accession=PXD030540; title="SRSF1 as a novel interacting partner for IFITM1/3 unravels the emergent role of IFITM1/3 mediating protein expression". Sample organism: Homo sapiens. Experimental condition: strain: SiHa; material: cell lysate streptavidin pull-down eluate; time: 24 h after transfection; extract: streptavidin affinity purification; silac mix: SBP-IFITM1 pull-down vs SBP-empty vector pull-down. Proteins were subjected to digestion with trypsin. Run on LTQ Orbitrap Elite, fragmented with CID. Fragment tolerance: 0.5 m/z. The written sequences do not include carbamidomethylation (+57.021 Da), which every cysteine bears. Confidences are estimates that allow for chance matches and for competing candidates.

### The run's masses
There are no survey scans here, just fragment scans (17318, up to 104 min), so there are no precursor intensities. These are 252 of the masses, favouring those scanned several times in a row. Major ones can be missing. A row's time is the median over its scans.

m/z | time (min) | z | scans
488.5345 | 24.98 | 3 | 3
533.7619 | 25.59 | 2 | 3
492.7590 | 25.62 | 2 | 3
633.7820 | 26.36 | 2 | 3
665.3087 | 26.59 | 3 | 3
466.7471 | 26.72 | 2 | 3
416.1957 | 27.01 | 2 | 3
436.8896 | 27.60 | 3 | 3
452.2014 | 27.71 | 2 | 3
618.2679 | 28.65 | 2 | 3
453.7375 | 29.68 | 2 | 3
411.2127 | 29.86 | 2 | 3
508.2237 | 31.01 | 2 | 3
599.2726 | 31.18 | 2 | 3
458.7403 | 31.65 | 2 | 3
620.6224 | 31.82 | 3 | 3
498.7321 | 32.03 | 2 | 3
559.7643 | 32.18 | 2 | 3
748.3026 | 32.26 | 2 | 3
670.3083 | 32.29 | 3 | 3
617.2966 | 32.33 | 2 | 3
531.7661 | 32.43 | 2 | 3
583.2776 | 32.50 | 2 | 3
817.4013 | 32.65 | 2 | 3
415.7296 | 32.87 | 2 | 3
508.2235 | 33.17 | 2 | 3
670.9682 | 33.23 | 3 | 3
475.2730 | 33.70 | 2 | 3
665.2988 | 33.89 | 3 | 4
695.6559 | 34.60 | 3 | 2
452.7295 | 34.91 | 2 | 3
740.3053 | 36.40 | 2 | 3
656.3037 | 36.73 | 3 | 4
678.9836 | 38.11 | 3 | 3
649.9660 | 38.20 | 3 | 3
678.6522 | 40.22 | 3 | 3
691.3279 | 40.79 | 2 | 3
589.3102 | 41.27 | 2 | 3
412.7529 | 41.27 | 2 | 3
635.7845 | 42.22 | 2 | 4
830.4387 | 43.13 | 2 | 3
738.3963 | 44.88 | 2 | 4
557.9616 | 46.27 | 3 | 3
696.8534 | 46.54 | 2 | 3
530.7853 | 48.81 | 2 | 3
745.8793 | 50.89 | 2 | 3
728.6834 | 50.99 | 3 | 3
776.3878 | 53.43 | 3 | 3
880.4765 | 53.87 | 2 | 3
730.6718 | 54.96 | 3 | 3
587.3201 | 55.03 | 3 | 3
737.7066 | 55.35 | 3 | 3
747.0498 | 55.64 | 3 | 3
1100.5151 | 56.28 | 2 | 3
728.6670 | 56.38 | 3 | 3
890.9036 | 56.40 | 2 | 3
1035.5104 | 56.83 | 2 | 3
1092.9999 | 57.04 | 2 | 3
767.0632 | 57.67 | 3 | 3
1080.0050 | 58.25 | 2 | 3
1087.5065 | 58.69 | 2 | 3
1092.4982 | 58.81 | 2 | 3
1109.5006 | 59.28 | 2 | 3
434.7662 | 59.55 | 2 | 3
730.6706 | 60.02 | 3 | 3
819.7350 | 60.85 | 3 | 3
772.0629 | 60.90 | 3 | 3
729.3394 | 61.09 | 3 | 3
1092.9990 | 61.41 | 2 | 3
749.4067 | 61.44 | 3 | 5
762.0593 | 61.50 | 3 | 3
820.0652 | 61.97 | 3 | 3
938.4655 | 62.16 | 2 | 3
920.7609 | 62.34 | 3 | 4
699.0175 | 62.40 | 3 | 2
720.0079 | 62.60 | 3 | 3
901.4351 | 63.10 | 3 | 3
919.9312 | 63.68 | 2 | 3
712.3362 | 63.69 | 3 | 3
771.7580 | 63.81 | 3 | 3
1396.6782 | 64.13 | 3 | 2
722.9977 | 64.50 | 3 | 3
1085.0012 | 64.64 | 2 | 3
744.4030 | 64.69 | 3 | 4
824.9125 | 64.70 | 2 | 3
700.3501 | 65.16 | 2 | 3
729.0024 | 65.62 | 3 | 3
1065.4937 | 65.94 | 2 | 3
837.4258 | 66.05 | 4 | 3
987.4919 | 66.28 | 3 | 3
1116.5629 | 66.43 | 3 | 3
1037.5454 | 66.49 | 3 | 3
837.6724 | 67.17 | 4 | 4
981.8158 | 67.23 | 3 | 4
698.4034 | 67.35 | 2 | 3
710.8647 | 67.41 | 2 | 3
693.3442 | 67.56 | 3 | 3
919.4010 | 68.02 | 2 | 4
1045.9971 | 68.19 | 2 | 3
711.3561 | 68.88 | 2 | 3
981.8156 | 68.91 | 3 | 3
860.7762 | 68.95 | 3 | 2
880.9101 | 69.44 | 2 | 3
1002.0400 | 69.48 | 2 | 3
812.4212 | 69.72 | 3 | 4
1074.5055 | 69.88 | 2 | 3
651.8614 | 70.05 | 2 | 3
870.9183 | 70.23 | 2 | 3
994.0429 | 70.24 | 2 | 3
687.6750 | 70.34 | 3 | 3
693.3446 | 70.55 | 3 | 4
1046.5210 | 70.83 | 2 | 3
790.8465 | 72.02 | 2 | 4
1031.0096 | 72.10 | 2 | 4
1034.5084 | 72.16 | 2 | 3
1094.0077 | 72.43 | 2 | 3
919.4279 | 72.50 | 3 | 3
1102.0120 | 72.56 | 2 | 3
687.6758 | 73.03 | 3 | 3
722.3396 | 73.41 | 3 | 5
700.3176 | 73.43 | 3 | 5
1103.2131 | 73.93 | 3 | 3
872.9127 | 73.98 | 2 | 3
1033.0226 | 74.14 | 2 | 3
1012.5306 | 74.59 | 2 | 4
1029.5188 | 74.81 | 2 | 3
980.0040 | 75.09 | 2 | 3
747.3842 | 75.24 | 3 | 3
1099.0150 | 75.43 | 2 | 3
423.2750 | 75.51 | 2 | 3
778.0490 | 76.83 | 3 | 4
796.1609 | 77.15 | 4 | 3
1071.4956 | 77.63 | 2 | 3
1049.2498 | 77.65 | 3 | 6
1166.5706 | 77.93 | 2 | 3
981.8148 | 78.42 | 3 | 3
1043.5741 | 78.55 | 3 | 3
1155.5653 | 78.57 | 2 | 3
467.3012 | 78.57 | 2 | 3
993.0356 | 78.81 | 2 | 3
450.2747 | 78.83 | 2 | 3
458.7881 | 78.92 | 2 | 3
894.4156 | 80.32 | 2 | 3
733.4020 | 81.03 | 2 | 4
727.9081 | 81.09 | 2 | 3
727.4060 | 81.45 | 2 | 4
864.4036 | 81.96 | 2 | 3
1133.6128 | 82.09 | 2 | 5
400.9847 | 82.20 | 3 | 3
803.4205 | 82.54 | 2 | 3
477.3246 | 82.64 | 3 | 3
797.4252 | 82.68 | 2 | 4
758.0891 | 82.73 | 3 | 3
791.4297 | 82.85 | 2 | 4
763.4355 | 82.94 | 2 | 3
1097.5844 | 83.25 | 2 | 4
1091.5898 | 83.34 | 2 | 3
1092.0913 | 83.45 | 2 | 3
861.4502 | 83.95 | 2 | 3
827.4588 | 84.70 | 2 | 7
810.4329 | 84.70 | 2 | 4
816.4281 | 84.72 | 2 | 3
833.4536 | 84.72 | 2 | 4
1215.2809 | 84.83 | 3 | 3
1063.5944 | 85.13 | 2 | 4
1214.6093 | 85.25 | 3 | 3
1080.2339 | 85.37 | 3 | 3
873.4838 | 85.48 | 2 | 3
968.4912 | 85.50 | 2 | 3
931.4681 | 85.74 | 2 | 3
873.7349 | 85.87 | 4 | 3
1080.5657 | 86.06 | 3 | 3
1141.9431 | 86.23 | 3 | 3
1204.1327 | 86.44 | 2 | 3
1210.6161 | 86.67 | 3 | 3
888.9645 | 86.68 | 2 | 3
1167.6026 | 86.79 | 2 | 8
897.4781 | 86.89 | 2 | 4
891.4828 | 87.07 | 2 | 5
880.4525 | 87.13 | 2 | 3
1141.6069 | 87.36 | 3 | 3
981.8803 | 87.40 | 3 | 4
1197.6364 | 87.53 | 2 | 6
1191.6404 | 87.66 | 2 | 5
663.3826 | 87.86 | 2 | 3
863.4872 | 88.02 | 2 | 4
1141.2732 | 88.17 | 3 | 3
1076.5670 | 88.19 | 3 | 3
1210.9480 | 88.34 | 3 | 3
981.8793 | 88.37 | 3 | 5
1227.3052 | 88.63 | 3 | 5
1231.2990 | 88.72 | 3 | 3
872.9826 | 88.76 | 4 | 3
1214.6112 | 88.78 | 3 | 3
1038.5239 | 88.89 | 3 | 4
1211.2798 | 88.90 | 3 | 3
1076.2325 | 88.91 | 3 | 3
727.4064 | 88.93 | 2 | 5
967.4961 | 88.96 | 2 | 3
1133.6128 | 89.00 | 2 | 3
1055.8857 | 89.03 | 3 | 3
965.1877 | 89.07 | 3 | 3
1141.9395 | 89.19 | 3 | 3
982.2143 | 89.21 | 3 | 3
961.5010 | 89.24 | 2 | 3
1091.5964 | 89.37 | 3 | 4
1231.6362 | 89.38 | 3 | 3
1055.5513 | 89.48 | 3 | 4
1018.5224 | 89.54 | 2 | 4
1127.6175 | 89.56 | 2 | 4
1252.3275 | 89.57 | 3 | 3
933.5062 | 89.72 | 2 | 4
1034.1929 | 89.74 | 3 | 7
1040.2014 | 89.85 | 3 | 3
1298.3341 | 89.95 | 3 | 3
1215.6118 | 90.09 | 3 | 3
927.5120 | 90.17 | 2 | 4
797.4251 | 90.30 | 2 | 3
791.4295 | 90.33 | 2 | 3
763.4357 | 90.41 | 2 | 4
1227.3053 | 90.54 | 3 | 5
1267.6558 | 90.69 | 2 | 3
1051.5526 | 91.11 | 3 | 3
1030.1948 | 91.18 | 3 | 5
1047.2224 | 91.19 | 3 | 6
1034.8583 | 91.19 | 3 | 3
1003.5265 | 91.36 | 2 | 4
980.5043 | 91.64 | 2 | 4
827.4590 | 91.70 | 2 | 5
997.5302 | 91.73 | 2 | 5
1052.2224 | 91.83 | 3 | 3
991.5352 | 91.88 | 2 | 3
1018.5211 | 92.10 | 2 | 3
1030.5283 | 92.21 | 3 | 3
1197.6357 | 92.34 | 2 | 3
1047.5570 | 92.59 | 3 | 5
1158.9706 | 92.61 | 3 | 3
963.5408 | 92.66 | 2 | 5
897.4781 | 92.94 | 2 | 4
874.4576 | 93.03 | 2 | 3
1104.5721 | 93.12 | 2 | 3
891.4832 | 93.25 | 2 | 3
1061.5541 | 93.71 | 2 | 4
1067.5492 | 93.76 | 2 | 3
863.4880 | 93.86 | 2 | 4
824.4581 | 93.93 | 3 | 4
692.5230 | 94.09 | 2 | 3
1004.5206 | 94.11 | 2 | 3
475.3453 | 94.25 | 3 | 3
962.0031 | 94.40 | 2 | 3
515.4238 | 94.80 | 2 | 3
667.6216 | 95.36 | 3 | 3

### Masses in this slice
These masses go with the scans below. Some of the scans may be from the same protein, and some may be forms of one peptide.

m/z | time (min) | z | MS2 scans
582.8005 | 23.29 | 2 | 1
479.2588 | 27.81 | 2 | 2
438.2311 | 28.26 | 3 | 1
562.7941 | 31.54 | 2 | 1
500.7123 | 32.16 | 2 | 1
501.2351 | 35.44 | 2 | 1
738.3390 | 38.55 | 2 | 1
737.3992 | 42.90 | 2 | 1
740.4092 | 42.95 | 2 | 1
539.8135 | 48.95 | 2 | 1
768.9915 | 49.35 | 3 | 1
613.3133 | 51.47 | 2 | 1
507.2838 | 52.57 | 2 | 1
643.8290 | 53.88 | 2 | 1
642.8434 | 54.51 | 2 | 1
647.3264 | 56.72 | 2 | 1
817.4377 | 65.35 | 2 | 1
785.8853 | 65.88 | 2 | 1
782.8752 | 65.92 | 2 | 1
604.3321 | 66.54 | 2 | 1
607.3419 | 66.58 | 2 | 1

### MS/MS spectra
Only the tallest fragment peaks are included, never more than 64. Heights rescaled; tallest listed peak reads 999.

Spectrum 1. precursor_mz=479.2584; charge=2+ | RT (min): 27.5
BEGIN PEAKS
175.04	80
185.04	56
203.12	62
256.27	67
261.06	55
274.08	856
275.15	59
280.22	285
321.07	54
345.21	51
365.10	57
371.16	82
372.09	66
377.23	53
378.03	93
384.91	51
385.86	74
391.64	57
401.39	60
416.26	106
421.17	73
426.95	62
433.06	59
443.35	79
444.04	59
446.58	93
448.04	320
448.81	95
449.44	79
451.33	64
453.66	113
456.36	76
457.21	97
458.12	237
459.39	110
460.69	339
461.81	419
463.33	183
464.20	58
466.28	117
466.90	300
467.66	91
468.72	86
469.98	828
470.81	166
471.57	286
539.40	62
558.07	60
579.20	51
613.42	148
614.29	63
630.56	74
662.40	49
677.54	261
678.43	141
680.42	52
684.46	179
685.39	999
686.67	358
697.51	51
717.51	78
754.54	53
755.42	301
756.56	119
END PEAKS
Marked peaks: 274.08 b3; 469.98 prec-H2O 2+; 755.42 y7; 684.46 y6; 613.42 y5; 756.56 y7 isotope; 466.28 y4; 175.04 a2; 256.27 b3-H2O; 614.29 y5 isotope; 203.12 b2; 185.04 b2-H2O; 345.21 b4
Candidate peptides:
1. TTAAFQQGK(+6) (0.95)

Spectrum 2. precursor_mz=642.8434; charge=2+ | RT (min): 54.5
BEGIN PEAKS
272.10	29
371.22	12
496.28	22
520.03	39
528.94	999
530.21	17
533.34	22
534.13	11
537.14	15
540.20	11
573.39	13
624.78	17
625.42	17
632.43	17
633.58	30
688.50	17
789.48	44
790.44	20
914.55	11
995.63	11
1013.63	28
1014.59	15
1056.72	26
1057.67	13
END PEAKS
Marked peaks: 528.94 y10 2+; 789.48 y7; 520.03 y10-H2O 2+; 272.10 y2; 1013.63 b10; 1056.72 y10; 496.28 b5; 790.44 y7 isotope; 1014.59 b10 isotope; 1057.67 y10 isotope; 573.39 y5; 914.55 b9
Candidate peptides:
1. DIPGLTDTTVPR (0.99)

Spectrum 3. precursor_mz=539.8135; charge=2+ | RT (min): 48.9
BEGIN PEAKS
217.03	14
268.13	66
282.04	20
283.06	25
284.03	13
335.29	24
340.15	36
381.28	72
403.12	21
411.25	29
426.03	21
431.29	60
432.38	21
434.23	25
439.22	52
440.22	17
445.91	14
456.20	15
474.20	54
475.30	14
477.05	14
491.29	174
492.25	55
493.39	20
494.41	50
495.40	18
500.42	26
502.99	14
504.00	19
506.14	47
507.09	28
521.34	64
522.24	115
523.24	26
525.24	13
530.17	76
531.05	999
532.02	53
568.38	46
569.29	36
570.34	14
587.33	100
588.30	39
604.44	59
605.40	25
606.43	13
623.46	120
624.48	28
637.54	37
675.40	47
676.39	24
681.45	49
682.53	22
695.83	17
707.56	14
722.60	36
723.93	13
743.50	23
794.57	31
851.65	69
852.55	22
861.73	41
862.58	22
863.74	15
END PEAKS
Marked peaks: 531.05 prec-H2O 2+; 623.46 y5; 381.28 y3; 851.65 y7; 268.13 y2; 439.22 b4-NH3; 494.41 y4; 681.45 b6-NH3; 568.38 b5-NH3; 722.60 y6; 340.15 b3-NH3; 794.57 b7-NH3; 624.48 y5 isotope; 682.53 b6-NH3 isotope; 852.55 y7 isotope; 495.40 y4 isotope; 440.22 b4-NH3 isotope
Candidate peptides:
1. QVEVELLSR(+6) (0.99)

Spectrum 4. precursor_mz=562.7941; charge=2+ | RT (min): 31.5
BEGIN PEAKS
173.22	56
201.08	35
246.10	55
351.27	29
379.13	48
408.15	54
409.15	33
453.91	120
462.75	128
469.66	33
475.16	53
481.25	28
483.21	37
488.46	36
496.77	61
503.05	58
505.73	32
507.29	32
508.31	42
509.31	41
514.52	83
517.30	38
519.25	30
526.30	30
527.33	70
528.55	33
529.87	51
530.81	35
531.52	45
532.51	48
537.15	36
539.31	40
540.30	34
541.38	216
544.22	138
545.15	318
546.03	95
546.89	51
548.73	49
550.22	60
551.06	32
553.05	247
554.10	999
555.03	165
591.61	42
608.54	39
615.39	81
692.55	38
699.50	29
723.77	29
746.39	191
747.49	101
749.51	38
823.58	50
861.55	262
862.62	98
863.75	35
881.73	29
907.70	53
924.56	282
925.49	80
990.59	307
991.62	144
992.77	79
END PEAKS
Marked peaks: 554.10 prec-H2O 2+; 990.59 y8; 861.55 y7; 746.39 y6; 991.62 y8 isotope; 747.49 y6 isotope; 862.62 y7 isotope; 514.52 y4; 615.39 y5
Candidate peptides:
1. K(+6)EDMTYAVR(+6) (0.99)

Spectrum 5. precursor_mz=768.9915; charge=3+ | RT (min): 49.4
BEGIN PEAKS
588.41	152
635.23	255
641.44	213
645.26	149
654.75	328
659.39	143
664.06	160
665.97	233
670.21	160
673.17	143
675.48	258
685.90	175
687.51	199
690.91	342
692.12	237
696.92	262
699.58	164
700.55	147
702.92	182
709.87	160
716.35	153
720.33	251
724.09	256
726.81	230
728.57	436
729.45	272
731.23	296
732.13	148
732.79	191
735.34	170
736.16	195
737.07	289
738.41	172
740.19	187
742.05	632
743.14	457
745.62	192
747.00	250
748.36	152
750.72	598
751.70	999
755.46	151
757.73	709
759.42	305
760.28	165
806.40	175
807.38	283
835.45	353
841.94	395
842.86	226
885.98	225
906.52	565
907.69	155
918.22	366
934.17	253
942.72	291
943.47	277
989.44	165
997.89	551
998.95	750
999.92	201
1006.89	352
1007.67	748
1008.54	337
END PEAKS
Marked peaks: 751.70 b11 2+; 997.89 y16 2+; 918.22 y15 2+; 641.44 y11 2+
Candidate peptides:
1. FYCDYCDTYLTHDSPSVR(+6) (0.30)

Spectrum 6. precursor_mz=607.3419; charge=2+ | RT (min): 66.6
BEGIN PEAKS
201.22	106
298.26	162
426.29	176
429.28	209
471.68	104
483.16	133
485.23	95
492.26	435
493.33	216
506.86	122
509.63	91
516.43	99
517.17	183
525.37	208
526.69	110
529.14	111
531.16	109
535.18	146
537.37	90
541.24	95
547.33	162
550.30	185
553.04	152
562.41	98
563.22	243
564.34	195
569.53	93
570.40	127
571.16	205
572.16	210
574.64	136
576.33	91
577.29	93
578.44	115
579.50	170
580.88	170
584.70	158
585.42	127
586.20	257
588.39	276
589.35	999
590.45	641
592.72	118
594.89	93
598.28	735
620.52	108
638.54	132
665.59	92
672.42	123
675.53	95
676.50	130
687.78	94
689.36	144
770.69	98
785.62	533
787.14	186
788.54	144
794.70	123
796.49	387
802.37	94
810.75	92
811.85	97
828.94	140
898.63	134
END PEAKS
Marked peaks: 598.28 prec-H2O 2+; 785.62 y7; 429.28 b4; 525.37 y5; 426.29 y4; 298.26 b3-H2O; 788.54 b7; 689.36 b6; 898.63 y8; 638.54 y6; 576.33 b5
Candidate peptides:
1. DSLIFLVDASK(+6) (0.99)

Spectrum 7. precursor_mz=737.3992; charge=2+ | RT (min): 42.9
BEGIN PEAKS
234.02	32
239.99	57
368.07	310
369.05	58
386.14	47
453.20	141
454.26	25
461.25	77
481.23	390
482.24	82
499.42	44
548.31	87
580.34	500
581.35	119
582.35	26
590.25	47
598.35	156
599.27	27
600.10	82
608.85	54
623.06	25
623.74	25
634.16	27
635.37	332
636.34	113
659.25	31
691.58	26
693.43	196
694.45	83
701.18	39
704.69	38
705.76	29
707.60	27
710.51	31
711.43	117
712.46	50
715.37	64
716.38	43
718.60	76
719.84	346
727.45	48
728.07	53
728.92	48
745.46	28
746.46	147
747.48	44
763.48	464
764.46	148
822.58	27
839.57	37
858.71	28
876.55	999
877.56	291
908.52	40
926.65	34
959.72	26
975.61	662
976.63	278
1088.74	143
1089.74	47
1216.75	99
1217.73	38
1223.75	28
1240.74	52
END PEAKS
Marked peaks: 876.55 y9; 975.61 y10; 580.34 b5-H2O; 763.48 y8; 481.23 b4-H2O; 635.37 y7; 368.07 b3-H2O; 877.56 y9 isotope; 976.63 y10 isotope; 693.43 b6-H2O; 598.35 b5; 764.46 y8 isotope; 746.46 y8-NH3; 1088.74 y11; 711.43 b6; 636.34 y7 isotope; 1216.75 y12; 548.31 y6; 600.10 y12-H2O 2+; 461.25 y5; 369.05 b3-H2O isotope; 608.85 y12 2+; 1240.74 b12; 712.46 b6 isotope; 1089.74 y11 isotope; 386.14 b3; 747.48 y8-NH3 isotope; 499.42 b4; 908.52 b8-H2O; 1217.73 y12 isotope; 839.57 b7; 926.65 b8; 745.46 y8-H2O; 1223.75 b12-NH3; 822.58 b7-NH3; 599.27 b5 isotope
Candidate peptides:
1. EQQIVIQSSGGLSK (0.99)

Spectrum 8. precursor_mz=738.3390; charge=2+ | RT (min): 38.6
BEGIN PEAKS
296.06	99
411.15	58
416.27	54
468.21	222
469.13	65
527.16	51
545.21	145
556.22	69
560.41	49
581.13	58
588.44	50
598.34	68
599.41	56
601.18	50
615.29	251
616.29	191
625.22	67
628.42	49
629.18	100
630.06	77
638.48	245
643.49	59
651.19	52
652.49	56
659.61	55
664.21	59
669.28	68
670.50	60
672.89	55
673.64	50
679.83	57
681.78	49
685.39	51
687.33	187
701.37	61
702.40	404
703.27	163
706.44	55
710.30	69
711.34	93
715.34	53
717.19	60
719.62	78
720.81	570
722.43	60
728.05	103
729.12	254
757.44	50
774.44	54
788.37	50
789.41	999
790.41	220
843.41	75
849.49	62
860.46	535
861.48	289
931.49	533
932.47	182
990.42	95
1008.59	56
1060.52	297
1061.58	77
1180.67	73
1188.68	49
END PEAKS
Marked peaks: 789.41 y7; 860.46 y8; 931.49 y9; 702.40 y6; 1060.52 y10; 729.12 prec-H2O 2+; 615.29 y5; 638.48 y12 2+; 468.21 y4; 790.41 y7 isotope; 616.29 b6; 687.33 b7; 932.47 y9 isotope; 703.27 y6 isotope; 545.21 b5; 296.06 y2; 990.42 b10-H2O; 1061.58 y10 isotope; 1180.67 b12; 669.28 b7-H2O; 469.13 y4 isotope; 411.15 y3; 1008.59 b10; 416.27 b4; 774.44 b8; 685.39 y6-NH3; 757.44 b8-NH3; 681.78 y13 2+; 1188.68 y11
Candidate peptides:
1. LSSQEAASSFGDDR(+6) (0.99)

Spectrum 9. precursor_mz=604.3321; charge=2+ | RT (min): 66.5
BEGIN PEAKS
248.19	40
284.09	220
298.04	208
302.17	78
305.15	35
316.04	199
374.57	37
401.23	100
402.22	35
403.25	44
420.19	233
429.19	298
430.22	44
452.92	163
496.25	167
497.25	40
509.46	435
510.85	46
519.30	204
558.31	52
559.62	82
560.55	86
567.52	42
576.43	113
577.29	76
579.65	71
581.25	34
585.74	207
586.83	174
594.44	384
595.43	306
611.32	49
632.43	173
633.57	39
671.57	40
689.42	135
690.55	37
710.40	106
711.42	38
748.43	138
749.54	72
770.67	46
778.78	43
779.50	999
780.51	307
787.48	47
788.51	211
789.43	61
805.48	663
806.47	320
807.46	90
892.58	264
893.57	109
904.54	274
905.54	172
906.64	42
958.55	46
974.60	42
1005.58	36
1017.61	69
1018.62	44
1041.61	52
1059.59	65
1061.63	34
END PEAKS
Compared with scan 6, the neutral mass is about 6.02 Da lighter. Shared peaks include that scan's b4, b5, b6 and b7. Shifted by that mass: that scan's y4 to 420.19, y5 to 519.30, y6 to 632.43, y7 to 779.50, y8 to 892.58.
Marked peaks: 779.50 y7; 780.51 y7 isotope; 429.19 b4; 892.58 y8; 420.19 y4; 788.51 b7; 298.04 b3-H2O; 519.30 y5; 316.04 b3; 632.43 y6; 689.42 b6; 576.43 b5; 893.57 y8 isotope; 401.23 a4; 789.43 b7 isotope; 558.31 b5-H2O; 430.22 b4 isotope; 403.25 y4-NH3; 974.60 b9; 633.57 y6 isotope; 690.55 b6 isotope; 1005.58 y9; 305.15 y3; 1061.63 b10
Candidate peptides:
1. DSLIFLVDASK (0.99)

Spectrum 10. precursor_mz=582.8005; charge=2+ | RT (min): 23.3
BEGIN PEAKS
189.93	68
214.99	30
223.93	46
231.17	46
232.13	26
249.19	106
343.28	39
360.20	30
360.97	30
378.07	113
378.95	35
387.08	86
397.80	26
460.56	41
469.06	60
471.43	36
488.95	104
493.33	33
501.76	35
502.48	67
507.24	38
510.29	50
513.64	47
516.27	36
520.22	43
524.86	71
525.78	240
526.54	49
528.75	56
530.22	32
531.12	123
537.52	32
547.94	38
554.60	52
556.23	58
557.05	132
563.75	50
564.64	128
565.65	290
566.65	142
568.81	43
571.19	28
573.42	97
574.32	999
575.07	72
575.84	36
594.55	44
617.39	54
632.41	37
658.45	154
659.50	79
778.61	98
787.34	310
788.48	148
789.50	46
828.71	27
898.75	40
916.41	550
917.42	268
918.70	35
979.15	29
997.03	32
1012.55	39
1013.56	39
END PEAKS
Marked peaks: 916.41 y8; 787.34 y7; 917.42 y8 isotope; 525.78 y9 2+; 658.45 y6; 788.48 y7 isotope; 378.07 b3; 249.19 b2; 387.08 y3; 659.50 y6 isotope; 231.17 b2-H2O; 1012.55 b9; 507.24 b4; 632.41 b6-NH3; 516.27 y4; 378.95 b3 isotope; 360.20 b3-H2O
Candidate peptides:
1. NK(+6)EEAAEYAK(+6) (0.99)

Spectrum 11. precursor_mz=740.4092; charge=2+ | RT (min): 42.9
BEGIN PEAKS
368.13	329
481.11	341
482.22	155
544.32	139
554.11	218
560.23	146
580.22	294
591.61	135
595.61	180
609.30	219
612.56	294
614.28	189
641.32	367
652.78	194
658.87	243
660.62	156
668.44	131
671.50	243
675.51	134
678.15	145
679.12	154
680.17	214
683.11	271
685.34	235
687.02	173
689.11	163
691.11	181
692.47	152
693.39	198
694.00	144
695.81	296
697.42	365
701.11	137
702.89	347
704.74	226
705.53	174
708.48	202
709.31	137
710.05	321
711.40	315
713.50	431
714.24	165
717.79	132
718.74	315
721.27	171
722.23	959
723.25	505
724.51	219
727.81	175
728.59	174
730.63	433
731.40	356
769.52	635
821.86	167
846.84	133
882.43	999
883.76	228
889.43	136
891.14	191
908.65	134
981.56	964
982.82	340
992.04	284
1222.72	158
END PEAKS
Against scan 7, this peptide measures about 6.02 Da heavier. The peaks in common include scan 7's b6. Moved by the same mass: that scan's y7 to 641.32, y8 to 769.52, y9 to 882.43, y10 to 981.56, y12 to 1222.72.
Marked peaks: 882.43 y9; 981.56 y10; 769.52 y8; 641.32 y7; 368.13 b3-H2O; 711.40 b6; 580.22 b5-H2O; 693.39 b6-H2O; 1222.72 y12
Candidate peptides:
1. EQQIVIQSSGGLSK(+6) (0.99)

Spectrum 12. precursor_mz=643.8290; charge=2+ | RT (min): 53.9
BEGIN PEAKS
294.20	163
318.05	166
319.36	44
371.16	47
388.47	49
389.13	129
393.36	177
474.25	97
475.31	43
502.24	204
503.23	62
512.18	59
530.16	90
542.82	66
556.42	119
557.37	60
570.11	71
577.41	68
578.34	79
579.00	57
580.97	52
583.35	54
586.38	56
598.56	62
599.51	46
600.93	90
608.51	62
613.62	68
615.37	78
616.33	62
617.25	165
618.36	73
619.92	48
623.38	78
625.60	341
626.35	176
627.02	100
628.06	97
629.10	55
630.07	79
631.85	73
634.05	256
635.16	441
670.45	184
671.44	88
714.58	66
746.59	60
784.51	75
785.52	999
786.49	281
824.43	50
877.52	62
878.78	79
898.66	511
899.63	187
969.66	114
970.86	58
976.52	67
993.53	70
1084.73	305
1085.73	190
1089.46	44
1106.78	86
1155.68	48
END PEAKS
Marked peaks: 785.52 y6; 898.66 y7; 635.16 prec-H2O 2+; 1084.73 y9; 786.49 y6 isotope; 502.24 b5; 1085.73 y9 isotope; 899.63 y7 isotope; 670.45 y5; 393.36 y3; 318.05 b3; 617.25 b6; 294.20 y2; 389.13 b4; 556.42 y4; 969.66 y8; 474.25 a5; 671.44 y5 isotope; 1106.78 b10; 578.34 y10 2+; 618.36 b6 isotope; 993.53 b9; 976.52 b9-NH3; 542.82 y9 2+; 503.23 b5 isotope; 877.52 b8-NH3; 970.86 y8 isotope; 1155.68 y10; 371.16 b4-H2O; 1089.46 b10-NH3
Candidate peptides:
1. MADALDNYVIR(+6) (0.99)

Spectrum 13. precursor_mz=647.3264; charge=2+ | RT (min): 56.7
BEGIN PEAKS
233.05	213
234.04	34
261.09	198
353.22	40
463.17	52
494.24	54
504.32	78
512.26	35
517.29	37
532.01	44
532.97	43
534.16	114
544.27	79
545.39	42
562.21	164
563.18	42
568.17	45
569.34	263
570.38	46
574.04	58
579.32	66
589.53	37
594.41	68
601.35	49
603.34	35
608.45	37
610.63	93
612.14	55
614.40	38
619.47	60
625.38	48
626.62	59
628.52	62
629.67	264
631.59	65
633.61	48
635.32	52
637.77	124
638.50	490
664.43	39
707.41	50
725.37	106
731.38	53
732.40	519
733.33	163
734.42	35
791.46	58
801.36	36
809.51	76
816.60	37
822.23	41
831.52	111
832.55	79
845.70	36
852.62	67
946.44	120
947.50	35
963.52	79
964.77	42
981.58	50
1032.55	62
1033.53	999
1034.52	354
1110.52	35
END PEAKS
Marked peaks: 1033.53 y9; 732.40 y6; 638.50 prec-H2O 2+; 1034.52 y9 isotope; 569.34 y5; 233.05 a2; 261.09 b2; 562.21 b5; 733.33 y6 isotope; 946.44 y8; 831.52 y7; 725.37 b6; 544.27 b5-H2O; 463.17 b4; 707.41 b6-H2O; 570.38 y5 isotope; 563.18 b5 isotope; 517.29 y9 2+; 947.50 y8 isotope
Candidate peptides:
1. FLSDVYPDGFK(+6) (0.99)

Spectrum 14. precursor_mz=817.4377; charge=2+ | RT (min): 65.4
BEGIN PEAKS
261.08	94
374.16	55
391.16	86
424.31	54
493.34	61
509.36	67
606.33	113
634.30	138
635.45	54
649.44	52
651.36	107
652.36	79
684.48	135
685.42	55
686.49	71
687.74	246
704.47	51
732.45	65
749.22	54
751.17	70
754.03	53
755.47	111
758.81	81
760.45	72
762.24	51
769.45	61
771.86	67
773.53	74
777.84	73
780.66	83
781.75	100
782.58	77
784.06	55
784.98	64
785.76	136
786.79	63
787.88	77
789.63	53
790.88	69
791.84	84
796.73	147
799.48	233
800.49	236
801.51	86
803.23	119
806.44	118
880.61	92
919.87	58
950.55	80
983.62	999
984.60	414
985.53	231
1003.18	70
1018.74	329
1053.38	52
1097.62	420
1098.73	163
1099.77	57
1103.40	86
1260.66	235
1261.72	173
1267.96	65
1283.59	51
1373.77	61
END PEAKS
Marked peaks: 983.62 y9; 1097.62 y10; 984.60 y9 isotope; 687.74 y12 2+; 1260.66 y11; 1261.72 y11 isotope; 1098.73 y10 isotope; 634.30 b5-NH3; 684.48 y6; 651.36 b5; 261.08 b2; 950.55 b8; 509.36 a4; 1373.77 y12; 685.42 y6 isotope; 374.16 b3; 635.45 b5-NH3 isotope; 1283.59 b11
Candidate peptides:
1. LFIYNPTTGEFLGR(+6) (0.99)

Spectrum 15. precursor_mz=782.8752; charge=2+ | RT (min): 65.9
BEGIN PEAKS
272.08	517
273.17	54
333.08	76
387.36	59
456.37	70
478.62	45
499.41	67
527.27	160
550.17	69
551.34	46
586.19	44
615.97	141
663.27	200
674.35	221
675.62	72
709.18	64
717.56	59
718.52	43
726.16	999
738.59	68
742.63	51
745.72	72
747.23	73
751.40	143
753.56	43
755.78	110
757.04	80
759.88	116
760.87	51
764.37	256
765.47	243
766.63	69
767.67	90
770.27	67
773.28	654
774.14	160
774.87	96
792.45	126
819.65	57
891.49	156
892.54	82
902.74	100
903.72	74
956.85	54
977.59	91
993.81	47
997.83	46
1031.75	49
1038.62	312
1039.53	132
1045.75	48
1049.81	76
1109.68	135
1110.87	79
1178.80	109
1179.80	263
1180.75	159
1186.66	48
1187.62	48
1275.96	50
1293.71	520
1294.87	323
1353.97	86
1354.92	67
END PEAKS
Marked peaks: 726.16 y12 2+; 1293.71 b12; 272.08 y2; 1294.87 b12 isotope; 1038.62 y8; 674.35 b7; 663.27 y5; 527.27 b6; 891.49 y7; 1109.68 y9; 1039.53 y8 isotope; 792.45 y6; 1178.80 b11; 902.74 b9; 1353.97 y11; 892.54 y7 isotope; 1110.87 y9 isotope; 903.72 b9 isotope; 456.37 b5; 1354.92 y11 isotope; 387.36 y3; 1031.75 b10-H2O
Candidate peptides:
1. GGPPFAFVEFEDPR (0.99)

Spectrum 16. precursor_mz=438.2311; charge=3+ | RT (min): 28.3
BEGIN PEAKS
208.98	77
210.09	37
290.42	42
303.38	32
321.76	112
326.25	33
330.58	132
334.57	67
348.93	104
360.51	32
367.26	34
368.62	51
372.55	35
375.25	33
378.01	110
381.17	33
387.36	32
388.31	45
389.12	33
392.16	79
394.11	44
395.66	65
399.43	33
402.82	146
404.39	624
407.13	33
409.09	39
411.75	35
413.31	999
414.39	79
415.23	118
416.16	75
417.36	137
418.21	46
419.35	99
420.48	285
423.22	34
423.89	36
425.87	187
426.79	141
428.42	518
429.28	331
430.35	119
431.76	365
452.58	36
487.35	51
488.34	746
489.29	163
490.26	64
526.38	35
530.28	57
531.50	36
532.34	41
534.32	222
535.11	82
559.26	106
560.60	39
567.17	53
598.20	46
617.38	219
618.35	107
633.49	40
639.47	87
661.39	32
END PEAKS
Marked peaks: 413.31 y7 2+; 488.34 b4; 404.39 y7-H2O 2+; 617.38 y5; 489.29 b4 isotope; 415.23 y3; 378.01 y6 2+; 618.35 y5 isotope; 559.26 b5; 348.93 b6 2+; 530.28 y4
Candidate peptides:
1. R(+6)LPDAHSDYAR(+6) (0.95)

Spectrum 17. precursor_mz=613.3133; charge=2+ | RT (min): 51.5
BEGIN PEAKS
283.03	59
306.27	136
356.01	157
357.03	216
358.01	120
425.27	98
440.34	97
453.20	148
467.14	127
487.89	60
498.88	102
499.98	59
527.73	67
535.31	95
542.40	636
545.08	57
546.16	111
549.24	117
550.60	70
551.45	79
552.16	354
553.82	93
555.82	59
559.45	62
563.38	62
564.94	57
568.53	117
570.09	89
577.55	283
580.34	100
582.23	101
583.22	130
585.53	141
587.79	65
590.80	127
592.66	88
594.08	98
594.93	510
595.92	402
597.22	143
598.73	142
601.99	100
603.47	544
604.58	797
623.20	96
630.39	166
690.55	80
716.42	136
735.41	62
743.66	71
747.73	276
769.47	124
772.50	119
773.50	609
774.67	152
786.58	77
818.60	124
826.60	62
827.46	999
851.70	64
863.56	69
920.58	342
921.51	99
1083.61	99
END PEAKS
Marked peaks: 604.58 prec-H2O 2+; 542.40 y9 2+; 773.50 y7; 603.47 y5; 920.58 y8; 774.67 y7 isotope; 453.20 b4; 716.42 y6; 306.27 b3; 921.51 y8 isotope; 1083.61 y9; 425.27 a4; 440.34 y4; 623.20 b6; 786.58 b7
Candidate peptides:
1. AAYFGIYDTAK(+6) (0.99)

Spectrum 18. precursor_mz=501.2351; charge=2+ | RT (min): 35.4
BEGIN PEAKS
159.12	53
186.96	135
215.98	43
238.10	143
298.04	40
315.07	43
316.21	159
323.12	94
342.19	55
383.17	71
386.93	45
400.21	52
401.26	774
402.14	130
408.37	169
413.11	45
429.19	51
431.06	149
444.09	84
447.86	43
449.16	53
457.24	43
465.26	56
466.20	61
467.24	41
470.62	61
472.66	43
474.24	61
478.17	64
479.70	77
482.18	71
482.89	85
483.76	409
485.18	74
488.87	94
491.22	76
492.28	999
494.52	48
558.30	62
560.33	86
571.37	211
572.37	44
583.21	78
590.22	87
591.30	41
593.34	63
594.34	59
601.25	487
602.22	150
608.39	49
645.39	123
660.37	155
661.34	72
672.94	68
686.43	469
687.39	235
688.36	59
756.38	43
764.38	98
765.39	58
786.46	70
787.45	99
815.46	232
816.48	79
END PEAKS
Marked peaks: 492.28 prec-H2O 2+; 401.26 y3; 601.25 b6; 686.43 y6; 687.39 y6 isotope; 815.46 y7; 571.37 y5; 408.37 y7 2+; 316.21 b3; 602.22 b6 isotope; 431.06 b4; 238.10 y2; 186.96 b2; 402.14 y3 isotope; 764.38 b7; 444.09 y8 2+; 816.48 y7 isotope; 583.21 b6-H2O; 474.24 a5; 765.39 b7 isotope; 159.12 a2; 413.11 b4-H2O; 572.37 y5 isotope; 298.04 b3-H2O
Candidate peptides:
1. DAEDAVYGR(+6) (0.99)

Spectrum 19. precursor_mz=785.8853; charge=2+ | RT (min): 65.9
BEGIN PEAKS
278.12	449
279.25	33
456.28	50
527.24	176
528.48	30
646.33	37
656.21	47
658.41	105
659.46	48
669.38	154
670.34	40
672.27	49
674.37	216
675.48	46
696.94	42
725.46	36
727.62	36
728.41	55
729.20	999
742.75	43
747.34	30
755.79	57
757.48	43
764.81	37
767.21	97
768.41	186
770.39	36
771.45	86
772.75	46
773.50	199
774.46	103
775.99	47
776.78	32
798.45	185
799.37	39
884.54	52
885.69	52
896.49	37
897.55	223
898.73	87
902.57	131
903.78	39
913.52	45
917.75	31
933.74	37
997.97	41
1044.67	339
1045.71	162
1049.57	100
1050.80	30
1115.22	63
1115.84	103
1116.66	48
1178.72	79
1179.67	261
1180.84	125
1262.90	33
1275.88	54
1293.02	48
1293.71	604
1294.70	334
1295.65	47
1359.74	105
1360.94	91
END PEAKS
Against scan 15, the neutral mass is about 6.02 Da heavier. Recurring here: scan 15's b5, b6, b7, b9, b11 and b12. Shifted by that mass: that scan's y2 to 278.12, y5 to 669.38, y6 to 798.45, y7 to 897.55, y8 to 1044.67.
Marked peaks: 729.20 y12 2+; 1293.71 b12; 278.12 y2; 1044.67 y8; 1294.70 b12 isotope; 897.55 y7; 674.37 b7; 773.50 b8; 798.45 y6; 527.24 b6; 1045.71 y8 isotope; 669.38 y5; 902.57 b9; 1359.74 y11; 774.46 b8 isotope; 1049.57 b10; 1360.94 y11 isotope; 898.73 y7 isotope; 1178.72 b11; 884.54 b9-H2O; 456.28 b5; 675.48 b7 isotope; 757.48 y13 2+; 670.34 y5 isotope; 799.37 y6 isotope
Candidate peptides:
1. GGPPFAFVEFEDPR(+6) (0.99)

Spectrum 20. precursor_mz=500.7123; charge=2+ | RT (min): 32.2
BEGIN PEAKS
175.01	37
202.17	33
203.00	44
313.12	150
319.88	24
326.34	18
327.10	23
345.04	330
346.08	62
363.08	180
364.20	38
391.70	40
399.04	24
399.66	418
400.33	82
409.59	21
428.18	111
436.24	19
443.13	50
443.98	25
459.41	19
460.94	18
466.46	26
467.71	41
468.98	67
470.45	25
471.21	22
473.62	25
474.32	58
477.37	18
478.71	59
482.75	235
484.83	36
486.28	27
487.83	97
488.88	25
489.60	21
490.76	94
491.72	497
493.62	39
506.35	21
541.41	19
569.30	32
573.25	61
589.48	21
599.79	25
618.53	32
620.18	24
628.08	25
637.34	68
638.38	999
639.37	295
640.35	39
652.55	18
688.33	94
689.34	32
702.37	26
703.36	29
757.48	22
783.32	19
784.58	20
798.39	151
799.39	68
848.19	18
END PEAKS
Marked peaks: 638.38 y5; 491.72 prec-H2O 2+; 399.66 y6 2+; 345.04 b3-H2O; 639.37 y5 isotope; 363.08 b3; 798.39 y6; 313.12 y2; 428.18 y3; 688.33 b6; 799.39 y6 isotope; 573.25 b5; 203.00 b2; 364.20 b3 isotope; 175.01 a2; 689.34 b6 isotope
Candidate peptides:
1. DSCPLDCK(+6) (0.99)

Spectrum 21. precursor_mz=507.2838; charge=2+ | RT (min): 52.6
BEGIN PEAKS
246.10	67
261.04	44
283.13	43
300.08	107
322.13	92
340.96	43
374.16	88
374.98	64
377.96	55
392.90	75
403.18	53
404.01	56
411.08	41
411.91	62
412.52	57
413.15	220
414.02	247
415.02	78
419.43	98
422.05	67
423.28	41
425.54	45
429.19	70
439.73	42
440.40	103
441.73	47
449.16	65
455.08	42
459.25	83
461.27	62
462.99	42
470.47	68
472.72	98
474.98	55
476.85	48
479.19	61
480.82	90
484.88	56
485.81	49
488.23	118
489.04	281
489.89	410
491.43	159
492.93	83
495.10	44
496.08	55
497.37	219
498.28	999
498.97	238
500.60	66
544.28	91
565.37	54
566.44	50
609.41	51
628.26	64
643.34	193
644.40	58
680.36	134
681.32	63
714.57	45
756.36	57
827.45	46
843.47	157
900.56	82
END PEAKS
Marked peaks: 498.28 prec-H2O 2+; 643.34 y5; 843.47 y7; 300.08 y2; 322.13 y5 2+; 544.28 y4; 900.56 y8; 429.19 y3; 644.40 y5 isotope; 756.36 y6
Candidate peptides:
1. LGSLVDEFK(+6) (0.99)

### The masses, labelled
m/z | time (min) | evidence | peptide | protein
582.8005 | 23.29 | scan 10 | NK(+6)EEAAEYAK(+6) | RPS6
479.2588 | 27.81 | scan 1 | TTAAFQQGK(+6) | SNRPC
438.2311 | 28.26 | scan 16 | R(+6)LPDAHSDYAR(+6) | RBM14
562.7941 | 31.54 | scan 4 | K(+6)EDMTYAVR(+6) | SRSF1
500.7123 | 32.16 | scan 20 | DSCPLDCK(+6) | SRSF3
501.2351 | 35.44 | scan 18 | DAEDAVYGR(+6) | SRSF1
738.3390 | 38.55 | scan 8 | LSSQEAASSFGDDR(+6) | PCCA
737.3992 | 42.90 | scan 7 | EQQIVIQSSGGLSK | HSPA9
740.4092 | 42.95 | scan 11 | EQQIVIQSSGGLSK(+6) | HSPA9
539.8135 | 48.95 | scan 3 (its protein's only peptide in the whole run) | QVEVELLSR(+6) | CERS2 (rests on one peptide)
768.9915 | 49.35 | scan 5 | FYCDYCDTYLTHDSPSVR(+6) (only a guess) | SNRPC, if the peptide is right
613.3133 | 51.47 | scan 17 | AAYFGIYDTAK(+6) | SLC25A5
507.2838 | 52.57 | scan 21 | LGSLVDEFK(+6) | XRCC6
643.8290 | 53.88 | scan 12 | MADALDNYVIR(+6) | PCCA
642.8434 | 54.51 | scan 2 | DIPGLTDTTVPR | RPS6
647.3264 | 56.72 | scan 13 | FLSDVYPDGFK(+6) | PCCA
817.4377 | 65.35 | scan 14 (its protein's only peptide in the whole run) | LFIYNPTTGEFLGR(+6) | ATP1B3 (rests on one peptide)
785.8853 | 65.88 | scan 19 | GGPPFAFVEFEDPR(+6) | SRSF1
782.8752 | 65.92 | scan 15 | GGPPFAFVEFEDPR | SRSF1
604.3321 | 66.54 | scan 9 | DSLIFLVDASK | XRCC6
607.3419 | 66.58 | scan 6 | DSLIFLVDASK(+6) | XRCC6

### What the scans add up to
- Scans 2 and 10: 2 peptides of Small ribosomal subunit protein eS6 (RPS6, P62753). These scans cover residues 120-131 and 202-211 of its 249 residues.
- Scans 4, 15, 18 and 19: 3 peptides of Serine/arginine-rich splicing factor 1 (SRSF1, Q07955). These scans cover residues 52-74 and 165-173 of its 248 residues.
- Scans 6, 9 and 21: 2 peptides of X-ray repair cross-complementing protein 6 (XRCC6, P12956). These scans cover residues 36-46 and 518-526 of its 609 residues.
- Scans 8, 12 and 13: 3 peptides of Propionyl-CoA carboxylase alpha chain, mitochondrial (PCCA, P05165). These scans cover residues 244-257, 466-476 and 503-513 of its 728 residues.